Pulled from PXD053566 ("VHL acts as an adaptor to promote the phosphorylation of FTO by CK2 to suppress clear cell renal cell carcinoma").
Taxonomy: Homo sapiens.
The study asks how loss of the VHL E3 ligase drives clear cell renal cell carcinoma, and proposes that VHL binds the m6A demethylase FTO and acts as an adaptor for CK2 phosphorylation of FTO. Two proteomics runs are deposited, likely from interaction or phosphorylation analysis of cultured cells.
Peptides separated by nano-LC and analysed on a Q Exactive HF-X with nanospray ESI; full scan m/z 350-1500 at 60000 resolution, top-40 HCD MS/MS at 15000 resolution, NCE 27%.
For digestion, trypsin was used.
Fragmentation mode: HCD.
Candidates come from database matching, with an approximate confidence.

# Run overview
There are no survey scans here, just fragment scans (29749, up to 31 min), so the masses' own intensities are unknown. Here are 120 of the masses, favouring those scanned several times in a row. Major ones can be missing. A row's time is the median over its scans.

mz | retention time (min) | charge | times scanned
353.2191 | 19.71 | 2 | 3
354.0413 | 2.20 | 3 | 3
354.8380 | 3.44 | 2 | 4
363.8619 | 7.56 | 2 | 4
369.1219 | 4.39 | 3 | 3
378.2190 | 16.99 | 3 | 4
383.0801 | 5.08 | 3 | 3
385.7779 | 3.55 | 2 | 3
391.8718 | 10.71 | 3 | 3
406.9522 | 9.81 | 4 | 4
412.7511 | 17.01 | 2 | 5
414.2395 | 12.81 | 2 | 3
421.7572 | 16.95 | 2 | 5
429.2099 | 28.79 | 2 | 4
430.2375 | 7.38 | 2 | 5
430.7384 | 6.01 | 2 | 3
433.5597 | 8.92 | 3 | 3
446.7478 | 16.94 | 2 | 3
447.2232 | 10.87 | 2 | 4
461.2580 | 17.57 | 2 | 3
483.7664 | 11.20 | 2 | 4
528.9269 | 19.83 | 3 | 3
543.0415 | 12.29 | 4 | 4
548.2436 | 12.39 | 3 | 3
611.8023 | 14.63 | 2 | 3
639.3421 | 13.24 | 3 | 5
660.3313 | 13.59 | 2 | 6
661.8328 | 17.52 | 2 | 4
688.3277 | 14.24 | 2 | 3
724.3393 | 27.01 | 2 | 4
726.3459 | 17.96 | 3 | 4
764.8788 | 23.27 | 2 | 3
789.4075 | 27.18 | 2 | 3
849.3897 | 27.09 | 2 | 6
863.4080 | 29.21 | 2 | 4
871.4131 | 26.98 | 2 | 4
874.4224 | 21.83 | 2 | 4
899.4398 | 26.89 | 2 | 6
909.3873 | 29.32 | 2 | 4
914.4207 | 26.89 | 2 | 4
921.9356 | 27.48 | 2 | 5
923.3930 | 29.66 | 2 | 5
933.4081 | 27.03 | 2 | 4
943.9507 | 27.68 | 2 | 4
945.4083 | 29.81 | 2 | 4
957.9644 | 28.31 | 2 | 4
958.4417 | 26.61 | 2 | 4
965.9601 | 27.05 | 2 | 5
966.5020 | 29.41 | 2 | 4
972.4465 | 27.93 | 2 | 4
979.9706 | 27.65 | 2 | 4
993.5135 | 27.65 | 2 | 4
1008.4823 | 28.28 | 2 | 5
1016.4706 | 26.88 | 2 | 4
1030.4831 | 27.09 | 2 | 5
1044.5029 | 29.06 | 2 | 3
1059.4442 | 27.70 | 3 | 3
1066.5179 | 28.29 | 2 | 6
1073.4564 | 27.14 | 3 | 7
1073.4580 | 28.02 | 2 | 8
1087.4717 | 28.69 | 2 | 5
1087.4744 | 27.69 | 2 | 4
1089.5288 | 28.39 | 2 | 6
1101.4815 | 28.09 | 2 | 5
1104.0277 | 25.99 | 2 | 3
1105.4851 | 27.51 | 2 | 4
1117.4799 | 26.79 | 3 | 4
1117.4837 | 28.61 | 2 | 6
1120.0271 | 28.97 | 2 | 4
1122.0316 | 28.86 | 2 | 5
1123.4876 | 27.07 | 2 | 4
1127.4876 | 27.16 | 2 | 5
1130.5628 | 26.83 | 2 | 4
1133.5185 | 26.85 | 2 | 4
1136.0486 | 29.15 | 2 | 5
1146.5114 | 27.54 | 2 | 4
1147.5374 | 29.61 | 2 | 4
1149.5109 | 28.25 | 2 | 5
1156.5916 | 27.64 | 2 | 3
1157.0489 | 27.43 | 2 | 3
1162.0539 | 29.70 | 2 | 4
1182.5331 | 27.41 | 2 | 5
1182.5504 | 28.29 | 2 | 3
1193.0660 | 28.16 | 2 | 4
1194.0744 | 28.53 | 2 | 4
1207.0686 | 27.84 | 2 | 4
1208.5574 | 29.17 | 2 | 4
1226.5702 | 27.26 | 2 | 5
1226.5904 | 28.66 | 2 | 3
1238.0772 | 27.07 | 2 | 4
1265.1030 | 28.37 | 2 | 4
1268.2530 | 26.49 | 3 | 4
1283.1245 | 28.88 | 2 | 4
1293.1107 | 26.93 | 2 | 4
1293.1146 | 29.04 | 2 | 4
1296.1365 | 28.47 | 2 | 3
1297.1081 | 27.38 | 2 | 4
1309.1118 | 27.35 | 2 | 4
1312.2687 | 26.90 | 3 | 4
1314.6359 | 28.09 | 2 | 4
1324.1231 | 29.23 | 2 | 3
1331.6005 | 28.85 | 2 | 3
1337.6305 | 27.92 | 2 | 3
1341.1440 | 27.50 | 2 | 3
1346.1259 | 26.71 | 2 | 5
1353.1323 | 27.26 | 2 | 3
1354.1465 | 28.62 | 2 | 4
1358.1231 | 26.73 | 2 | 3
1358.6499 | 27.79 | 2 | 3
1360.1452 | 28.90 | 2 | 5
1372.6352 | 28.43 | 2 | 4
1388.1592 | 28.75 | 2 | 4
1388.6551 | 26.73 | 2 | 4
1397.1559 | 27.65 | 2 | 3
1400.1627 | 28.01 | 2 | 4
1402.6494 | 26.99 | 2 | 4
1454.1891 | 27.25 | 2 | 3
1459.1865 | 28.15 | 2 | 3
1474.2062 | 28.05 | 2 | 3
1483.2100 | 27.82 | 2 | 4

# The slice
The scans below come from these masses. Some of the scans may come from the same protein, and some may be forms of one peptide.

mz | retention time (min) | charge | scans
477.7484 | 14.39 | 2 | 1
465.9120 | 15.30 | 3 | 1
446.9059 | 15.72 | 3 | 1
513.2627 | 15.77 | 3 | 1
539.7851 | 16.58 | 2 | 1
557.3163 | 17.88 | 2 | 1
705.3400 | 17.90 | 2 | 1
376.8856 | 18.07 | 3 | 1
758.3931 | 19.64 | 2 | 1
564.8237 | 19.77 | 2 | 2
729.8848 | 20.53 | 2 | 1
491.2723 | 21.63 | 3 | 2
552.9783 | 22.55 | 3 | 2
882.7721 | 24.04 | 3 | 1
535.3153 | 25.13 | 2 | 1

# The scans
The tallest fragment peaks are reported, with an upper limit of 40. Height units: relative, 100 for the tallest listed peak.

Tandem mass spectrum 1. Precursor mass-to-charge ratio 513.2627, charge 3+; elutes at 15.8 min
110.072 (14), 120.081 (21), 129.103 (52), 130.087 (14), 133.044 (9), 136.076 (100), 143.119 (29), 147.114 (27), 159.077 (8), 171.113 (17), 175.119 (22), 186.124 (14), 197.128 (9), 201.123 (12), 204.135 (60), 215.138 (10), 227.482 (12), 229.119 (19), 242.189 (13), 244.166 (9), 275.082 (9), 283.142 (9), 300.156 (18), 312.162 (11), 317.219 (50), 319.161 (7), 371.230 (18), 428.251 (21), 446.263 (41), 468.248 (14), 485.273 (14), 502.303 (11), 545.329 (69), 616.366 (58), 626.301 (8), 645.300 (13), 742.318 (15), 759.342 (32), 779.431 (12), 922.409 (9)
Proposed peptides:
  KLENC(cam)NYAVELGK | moderate, 65%
  KIENC(cam)NYAVELGK | very weak, 35%
Assignments under the best match: y_1-H2O 129.103, y_1-NH3 130.087, immonium C(cam) 133.044, immonium Y 136.076, int(AV-CO) 143.119, y_1 147.114, int(AV) 171.113, y_2-H2O 186.124, int(VE-CO) 201.123, y_2 204.135, int(VE) 229.119, b_2 242.189, int(NC(cam)) 275.082, int(AVE) 300.156, y_3 317.219, b_3 371.230, y_4-H2O 428.251, y_4 446.263, b_4-NH3 468.248, b_4 485.273, y_5 545.329, y_6 616.366, b_5 645.300, b_6-NH3 742.318, b_6 759.342, y_7 779.431, b_7 922.409

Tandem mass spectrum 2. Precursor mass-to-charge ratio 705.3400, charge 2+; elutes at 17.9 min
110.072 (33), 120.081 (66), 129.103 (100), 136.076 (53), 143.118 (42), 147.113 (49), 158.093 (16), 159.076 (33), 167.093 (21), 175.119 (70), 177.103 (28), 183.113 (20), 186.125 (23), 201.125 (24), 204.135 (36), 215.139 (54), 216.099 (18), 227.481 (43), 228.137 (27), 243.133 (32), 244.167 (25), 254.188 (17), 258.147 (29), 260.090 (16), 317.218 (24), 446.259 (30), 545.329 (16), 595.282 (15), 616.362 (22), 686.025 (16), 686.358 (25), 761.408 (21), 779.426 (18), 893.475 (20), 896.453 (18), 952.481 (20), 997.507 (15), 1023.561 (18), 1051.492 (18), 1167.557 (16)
Proposed peptides:
  LENC(cam)NYAVELGK | moderate, 65%
  IENC(cam)NYAVELGK | very weak, 35%
Assignments under the best match: y_1-H2O 129.103, immonium Y 136.076, y_1 147.113, y_2-H2O 186.125, y_2 204.135, a_2 215.139, b_2 243.133, y_3 317.218, y_4 446.259, y_5 545.329, y_6 616.362, y_7-H2O 761.408, y_7 779.426, y_8 893.475, y_10 1167.557

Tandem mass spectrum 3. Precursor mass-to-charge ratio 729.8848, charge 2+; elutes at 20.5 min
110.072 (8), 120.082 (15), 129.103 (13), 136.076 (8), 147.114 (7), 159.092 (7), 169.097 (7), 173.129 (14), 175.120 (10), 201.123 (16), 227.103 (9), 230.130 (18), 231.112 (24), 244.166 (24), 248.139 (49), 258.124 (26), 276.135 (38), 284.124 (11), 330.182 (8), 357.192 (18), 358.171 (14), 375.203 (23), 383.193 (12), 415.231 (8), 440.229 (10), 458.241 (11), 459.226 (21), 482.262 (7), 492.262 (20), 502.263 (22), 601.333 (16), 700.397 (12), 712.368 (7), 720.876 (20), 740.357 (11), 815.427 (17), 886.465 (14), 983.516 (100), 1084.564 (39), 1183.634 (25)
Proposed peptides:
  QFVTPADVVSGNPK | very strong, 99%
Assignments: immonium F 120.082, y_1-H2O 129.103, y_1 147.114, int(PA) 169.097, int(VT-CO) 173.129, int(VT) 201.123, y_2 244.166, a_2 248.139, b_2-H2O 258.124, b_2 276.135, int(PAD) 284.124, b_3-H2O 357.192, int(VSGN) 358.171, b_3 375.203, int(PADV) 383.193, y_4 415.231, b_4-H2O 458.241, b_4-NH3 459.226, int(PADVV) 482.262, y_10^2+ 492.262, y_5 502.263, y_6 601.333, y_7 700.397, precursor-H2O^2+ 720.876, y_8 815.427, y_9 886.465, y_10 983.516, y_11 1084.564, y_12 1183.634

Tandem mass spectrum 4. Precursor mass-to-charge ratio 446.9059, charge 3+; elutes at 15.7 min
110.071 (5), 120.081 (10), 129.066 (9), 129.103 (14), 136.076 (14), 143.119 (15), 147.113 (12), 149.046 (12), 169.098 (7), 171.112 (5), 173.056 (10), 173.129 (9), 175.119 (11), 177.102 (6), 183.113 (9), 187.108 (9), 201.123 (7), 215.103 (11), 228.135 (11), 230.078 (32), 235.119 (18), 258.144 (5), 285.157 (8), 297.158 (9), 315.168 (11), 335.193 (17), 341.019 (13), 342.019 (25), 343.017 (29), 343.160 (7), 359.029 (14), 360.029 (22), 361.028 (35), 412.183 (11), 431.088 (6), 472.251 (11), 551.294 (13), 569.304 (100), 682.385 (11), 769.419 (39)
Proposed peptides:
  GAVDGGLSIPHSTK | very strong, 99%
Assignments: immonium H 110.071, b_2 129.066, y_1-H2O 129.103, y_1 147.113, b_3 228.135, int(DGG) 230.078, int(GLS) 258.144, y_5^2+ 285.157, a_4 315.168, y_3 335.193, b_4 343.160, y_4 472.251, y_5-H2O 551.294, y_5 569.304, y_6 682.385, y_7 769.419

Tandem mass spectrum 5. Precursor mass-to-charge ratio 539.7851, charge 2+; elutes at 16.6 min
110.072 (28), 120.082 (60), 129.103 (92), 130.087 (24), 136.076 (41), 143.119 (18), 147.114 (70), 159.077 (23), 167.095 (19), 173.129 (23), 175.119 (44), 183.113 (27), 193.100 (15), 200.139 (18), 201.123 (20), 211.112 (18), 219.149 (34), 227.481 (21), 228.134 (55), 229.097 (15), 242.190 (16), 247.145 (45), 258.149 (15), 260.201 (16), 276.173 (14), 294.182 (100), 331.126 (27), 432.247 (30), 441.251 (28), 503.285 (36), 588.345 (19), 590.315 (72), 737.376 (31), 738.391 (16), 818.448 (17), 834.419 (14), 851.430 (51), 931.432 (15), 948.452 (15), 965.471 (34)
Proposed peptides:
  INNFSAD(cam)IK | strong, 90%
Assignments: immonium F 120.082, y_1-H2O 129.103, y_1-NH3 130.087, y_1 147.114, int(SA) 159.077, a_2 200.139, b_2 228.134, y_2 260.201, int(SAD(cam)) 331.126, y_3 432.247, y_4 503.285, y_5 590.315, y_6 737.376, y_7 851.430, y_8-NH3 948.452, y_8 965.471

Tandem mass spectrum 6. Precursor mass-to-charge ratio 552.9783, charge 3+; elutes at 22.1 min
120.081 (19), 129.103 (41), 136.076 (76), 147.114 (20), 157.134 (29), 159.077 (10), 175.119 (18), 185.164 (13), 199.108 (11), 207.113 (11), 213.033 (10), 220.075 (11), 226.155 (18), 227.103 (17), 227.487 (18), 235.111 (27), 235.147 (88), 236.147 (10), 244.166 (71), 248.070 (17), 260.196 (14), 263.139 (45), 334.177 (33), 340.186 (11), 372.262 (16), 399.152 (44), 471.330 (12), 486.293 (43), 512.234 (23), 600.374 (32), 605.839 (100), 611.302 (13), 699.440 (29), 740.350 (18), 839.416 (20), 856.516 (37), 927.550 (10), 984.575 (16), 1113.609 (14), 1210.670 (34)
Proposed peptides:
  VYALPED(cam)LVEVKPK | weak, 50%
  VYALPE(cam)DLVEVKPK | very weak, 20%
Assignments under the best match: y_1-H2O 129.103, immonium Y 136.076, y_1 147.114, int(PE-CO) 199.108, y_2-H2O 226.155, int(PE) 227.103, a_2 235.147, y_2 244.166, b_2 263.139, b_3 334.177, int(LPE) 340.186, y_3 372.262, int(PED(cam)) 399.152, y_4 471.330, int(LPED(cam)) 512.234, y_5 600.374, y_10^2+ 605.839, int(PED(cam)LV) 611.302, y_6 699.440, int(PED(cam)LVE) 740.350, y_8 984.575, y_9 1113.609, y_10 1210.670

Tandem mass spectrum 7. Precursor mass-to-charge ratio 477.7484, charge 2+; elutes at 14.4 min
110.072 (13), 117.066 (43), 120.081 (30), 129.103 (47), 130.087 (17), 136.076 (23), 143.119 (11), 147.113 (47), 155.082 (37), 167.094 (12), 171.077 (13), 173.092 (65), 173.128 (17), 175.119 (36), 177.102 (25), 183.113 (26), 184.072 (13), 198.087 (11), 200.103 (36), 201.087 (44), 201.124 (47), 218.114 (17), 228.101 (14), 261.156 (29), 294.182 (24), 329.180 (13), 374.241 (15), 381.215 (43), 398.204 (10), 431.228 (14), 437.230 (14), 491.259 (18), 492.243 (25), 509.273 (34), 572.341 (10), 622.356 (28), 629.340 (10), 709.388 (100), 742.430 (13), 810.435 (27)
Proposed peptides:
  (cam)-STSIQSFK | strong, 90%
Assignments: a_1 117.066, immonium F 120.081, y_1-H2O 129.103, y_1-NH3 130.087, y_1 147.113, int(SI-CO) 173.128, int(SI-H2O) 183.113, int(SI) 201.124, a_2 218.114, b_2-H2O 228.101, y_2 294.182, y_3 381.215, y_4-H2O 491.259, y_4-NH3 492.243, y_4 509.273, y_5 622.356, y_6 709.388, y_7 810.435

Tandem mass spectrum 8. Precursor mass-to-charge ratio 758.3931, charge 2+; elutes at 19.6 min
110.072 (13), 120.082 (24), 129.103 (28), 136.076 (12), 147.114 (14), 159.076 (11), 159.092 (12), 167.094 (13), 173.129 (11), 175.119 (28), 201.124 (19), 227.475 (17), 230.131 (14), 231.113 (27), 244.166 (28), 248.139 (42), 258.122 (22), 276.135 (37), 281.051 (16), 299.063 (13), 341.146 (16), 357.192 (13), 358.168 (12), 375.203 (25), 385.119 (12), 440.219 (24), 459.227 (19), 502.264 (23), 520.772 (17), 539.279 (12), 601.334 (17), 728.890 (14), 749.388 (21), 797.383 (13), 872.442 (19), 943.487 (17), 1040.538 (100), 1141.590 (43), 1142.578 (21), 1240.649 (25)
Compared with scan 3, this peptide measures about 57.02 Da heavier. The peaks in common include that scan's b_2, b_3, y_1, y_2, y_5 and y_6. Moved by the same mass, divided by the ion's charge: that scan's y_8 to 872.442, y_9 to 943.487, y_10 to 1040.538, y_10^2+ to 520.772, y_11 to 1141.590.
Proposed peptides:
  QFVTPAD(cam)VVSGNPK | moderate, 75%
Assignments: immonium F 120.082, y_1-H2O 129.103, y_1 147.114, int(VT-CO) 173.129, int(VT) 201.124, y_2 244.166, a_2 248.139, b_2-H2O 258.122, b_2 276.135, int(PAD(cam)) 341.146, b_3-H2O 357.192, b_3 375.203, b_4-NH3 459.227, y_5 502.264, y_10^2+ 520.772, y_6 601.334, precursor-H2O^2+ 749.388, y_8 872.442, y_9 943.487, y_10 1040.538, y_11 1141.590, y_12 1240.649

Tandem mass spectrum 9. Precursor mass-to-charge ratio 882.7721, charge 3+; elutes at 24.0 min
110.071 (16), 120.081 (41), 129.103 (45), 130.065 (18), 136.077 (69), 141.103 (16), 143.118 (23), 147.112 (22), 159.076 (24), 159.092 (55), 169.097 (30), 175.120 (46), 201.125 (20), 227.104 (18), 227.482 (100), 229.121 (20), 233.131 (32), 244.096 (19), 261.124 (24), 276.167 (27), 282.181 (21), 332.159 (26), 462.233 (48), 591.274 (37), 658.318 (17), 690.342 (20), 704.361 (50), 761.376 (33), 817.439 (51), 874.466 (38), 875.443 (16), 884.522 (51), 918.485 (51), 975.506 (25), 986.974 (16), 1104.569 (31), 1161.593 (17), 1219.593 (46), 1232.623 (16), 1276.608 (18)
Proposed peptides:
  YPALTKPENQD(cam)IDWTLLEGETR | weak, 40%
  YPALTKPE(cam)NQDIDWTLLEGETR | very weak, 25%
  YPALTKPENQDID(cam)WTLLEGETR | very weak, 10%
Assignments under the best match: immonium Y 136.077, int(PA-CO) 141.103, immonium W 159.092, int(PA) 169.097, y_1 175.120, int(PE) 227.104, a_2 233.131, int(EN) 244.096, b_2 261.124, y_2 276.167, int(PAL) 282.181, b_3 332.159, y_4 462.233, y_5 591.274, y_11-NH3^2+ 658.318, y_6 704.361, y_7 817.439, y_8 918.485, y_16^2+ 986.974, y_9 1104.569, y_10 1219.593

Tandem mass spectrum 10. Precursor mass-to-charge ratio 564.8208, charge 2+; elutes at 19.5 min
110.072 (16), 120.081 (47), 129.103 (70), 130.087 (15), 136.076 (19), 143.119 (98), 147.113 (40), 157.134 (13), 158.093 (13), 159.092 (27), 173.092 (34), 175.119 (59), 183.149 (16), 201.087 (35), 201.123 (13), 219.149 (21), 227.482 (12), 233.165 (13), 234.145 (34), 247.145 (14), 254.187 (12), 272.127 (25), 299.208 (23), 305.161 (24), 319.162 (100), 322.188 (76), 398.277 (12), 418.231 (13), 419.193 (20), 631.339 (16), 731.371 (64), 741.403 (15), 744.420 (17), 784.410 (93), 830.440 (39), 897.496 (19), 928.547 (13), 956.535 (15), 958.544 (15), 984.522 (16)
Proposed peptides:
  (cam)-IKVPVDWSK | strong, 90%
Assignments: y_1-H2O 129.103, y_1-NH3 130.087, a_1 143.119, y_1 147.113, immonium W 159.092, y_2 234.145, b_2 299.208, b_3 398.277, y_6 731.371, y_7 830.440, y_8 958.544

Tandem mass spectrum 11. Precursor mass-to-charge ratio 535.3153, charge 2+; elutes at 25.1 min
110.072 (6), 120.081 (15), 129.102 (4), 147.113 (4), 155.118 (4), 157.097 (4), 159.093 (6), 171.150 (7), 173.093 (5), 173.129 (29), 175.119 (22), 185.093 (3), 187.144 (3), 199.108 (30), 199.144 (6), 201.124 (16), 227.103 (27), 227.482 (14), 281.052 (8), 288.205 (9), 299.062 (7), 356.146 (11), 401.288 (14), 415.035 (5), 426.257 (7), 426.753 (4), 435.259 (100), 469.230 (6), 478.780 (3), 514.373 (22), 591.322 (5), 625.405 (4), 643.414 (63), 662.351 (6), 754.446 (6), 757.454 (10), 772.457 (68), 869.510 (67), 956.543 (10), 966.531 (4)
Proposed peptides:
  LSPEELLLR | very strong, 99%
Assignments: int(SP-CO) 157.097, a_2 173.129, y_1 175.119, int(SP) 185.093, int(PE-CO) 199.108, b_2 201.124, int(PE) 227.103, y_2 288.205, int(PEE) 356.146, y_3 401.288, y_7-H2O^2+ 426.257, y_7^2+ 435.259, int(PEEL) 469.230, y_8^2+ 478.780, y_4 514.373, y_5-H2O 625.405, y_5 643.414, y_6-H2O 754.446, y_6 772.457, y_7 869.510, y_8 956.543

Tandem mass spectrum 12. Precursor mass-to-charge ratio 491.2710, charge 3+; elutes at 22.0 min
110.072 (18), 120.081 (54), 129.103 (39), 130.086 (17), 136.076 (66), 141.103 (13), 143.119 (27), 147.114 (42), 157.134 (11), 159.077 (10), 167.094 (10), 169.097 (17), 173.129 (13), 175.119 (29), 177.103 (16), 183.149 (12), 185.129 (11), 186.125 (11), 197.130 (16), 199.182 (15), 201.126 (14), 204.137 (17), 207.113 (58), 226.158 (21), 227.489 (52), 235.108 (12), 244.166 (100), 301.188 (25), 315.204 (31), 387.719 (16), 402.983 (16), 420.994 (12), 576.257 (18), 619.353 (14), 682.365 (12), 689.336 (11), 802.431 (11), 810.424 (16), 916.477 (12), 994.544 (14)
Proposed peptides:
  AYFH(cam)LLNQIAPK | moderate, 70%
Assignments: immonium H 110.072, immonium F 120.081, y_1-H2O 129.103, y_1-NH3 130.086, immonium Y 136.076, int(AP-CO) 141.103, y_1 147.114, int(IA-CO) 157.134, int(AP) 169.097, int(IA) 185.129, a_2 207.113, b_2 235.108, y_2 244.166, y_3 315.204, b_4 576.257, y_10^2+ 619.353, b_5 689.336, b_6 802.431, b_7 916.477

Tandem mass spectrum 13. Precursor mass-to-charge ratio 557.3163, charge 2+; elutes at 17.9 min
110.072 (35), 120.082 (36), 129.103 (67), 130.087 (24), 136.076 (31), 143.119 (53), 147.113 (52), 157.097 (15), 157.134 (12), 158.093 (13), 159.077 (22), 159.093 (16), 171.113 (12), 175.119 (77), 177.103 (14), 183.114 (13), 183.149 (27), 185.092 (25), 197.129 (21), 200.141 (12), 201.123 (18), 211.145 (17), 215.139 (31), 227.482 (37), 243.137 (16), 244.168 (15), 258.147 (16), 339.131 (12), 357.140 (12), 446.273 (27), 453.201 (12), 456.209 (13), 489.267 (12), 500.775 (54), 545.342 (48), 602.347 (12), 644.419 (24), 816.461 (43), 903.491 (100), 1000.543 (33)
Proposed peptides:
  LPSD(cam)VVTAVR | moderate, 75%
Assignments: int(AV-CO) 143.119, int(PS-CO) 157.097, y_1-NH3 158.093, int(AV) 171.113, y_1 175.119, int(VT-H2O) 183.114, a_2 183.149, int(PS) 185.092, int(VT) 201.123, b_2 211.145, int(PSD(cam)-H2O) 339.131, int(PSD(cam)) 357.140, y_4 446.273, int(PSD(cam)V) 456.209, y_9^2+ 500.775, y_5 545.342, y_7 816.461, y_8 903.491, y_9 1000.543

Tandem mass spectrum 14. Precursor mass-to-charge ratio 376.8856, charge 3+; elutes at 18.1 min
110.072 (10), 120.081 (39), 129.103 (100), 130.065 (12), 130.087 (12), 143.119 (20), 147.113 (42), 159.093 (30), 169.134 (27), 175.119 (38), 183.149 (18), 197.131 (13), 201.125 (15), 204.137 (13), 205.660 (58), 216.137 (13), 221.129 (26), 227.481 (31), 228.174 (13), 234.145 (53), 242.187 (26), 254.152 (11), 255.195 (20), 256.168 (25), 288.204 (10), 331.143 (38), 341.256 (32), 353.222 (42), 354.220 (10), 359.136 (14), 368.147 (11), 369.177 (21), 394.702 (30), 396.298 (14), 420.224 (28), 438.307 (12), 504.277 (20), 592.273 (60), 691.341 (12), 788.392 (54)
Proposed peptides:
  IKVPVD(cam)WSK | strong, 90%
Assignments: y_1-H2O 129.103, y_1-NH3 130.087, y_1 147.113, immonium W 159.093, y_2-H2O 216.137, y_2 234.145, b_2 242.187, b_3 341.256, int(PVD(cam)) 369.177, y_6^2+ 394.702, y_3 420.224, b_4 438.307, y_4 592.273, y_5 691.341, y_6 788.392

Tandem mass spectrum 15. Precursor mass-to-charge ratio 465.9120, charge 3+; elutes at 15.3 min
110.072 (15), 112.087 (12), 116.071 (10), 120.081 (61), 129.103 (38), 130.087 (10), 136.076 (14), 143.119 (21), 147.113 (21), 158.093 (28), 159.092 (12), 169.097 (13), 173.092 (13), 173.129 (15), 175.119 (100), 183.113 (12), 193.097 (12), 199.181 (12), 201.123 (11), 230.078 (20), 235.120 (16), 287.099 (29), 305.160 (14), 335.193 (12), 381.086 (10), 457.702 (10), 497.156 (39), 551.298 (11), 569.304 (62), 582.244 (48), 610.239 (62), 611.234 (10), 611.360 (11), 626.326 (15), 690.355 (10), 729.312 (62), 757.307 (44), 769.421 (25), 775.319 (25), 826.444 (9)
Proposed peptides:
  (cam)-GAVDGGLSIPHSTK | very weak, 20%
  GAVD(cam)GGLSIPHSTK | very weak, 15%
Assignments under the best match: immonium H 110.072, y_2-NH3^2+ 116.071, y_1-H2O 129.103, y_1-NH3 130.087, y_1 147.113, a_2 158.093, y_3-H2O^2+ 159.092, int(DGG) 230.078, y_3 335.193, y_5-H2O 551.298, y_5 569.304, y_7 769.421

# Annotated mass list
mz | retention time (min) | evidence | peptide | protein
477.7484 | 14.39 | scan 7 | (cam)-STSIQSFK | PLS3
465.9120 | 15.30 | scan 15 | (cam)-GAVDGGLSIPHSTK (only a guess) | RPL5, if the peptide is right
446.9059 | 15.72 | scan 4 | GAVDGGLSIPHSTK | RPL5
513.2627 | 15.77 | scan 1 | KLENC(cam)NYAVELGK (I or L uncertain) | PLS3 (or a close relative)
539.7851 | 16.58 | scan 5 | INNFSAD(cam)IK | PLS3
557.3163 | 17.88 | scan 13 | LPSD(cam)VVTAVR (uncertain) | OAT, if the peptide is right
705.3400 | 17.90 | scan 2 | LENC(cam)NYAVELGK (I or L uncertain) | PLS3 (or a close relative)
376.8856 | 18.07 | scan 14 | IKVPVD(cam)WSK | PLS3
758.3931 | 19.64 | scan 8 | QFVTPAD(cam)VVSGNPK (uncertain) | PLS3 (or a close relative), if the peptide is right
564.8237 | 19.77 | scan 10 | (cam)-IKVPVDWSK | PLS3
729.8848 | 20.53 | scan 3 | QFVTPADVVSGNPK | PLS3 (or a close relative)
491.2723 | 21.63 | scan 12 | AYFH(cam)LLNQIAPK (uncertain) | PLS3 (or a close relative), if the peptide is right
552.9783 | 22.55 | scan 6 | VYALPED(cam)LVEVKPK (uncertain) | PLS3, if the peptide is right
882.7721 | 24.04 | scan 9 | YPALTKPENQD(cam)IDWTLLEGETR (only a guess) | PLS3, if the peptide is right
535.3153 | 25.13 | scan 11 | LSPEELLLR | PLS3 (or a close relative)

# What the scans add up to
- Scans 1, 2, 3, 5, 7, 10, 11 and 14: 7 peptides of Plastin-3 (PLS3, P13797). These scans cover residues 267-275, 289-297, 351-364, 436-444, 459-471 and 538-545 of its 630 residues. 4 of the peptides could also come from a close relative. Scans 6, 8, 9 and 12 may belong here too.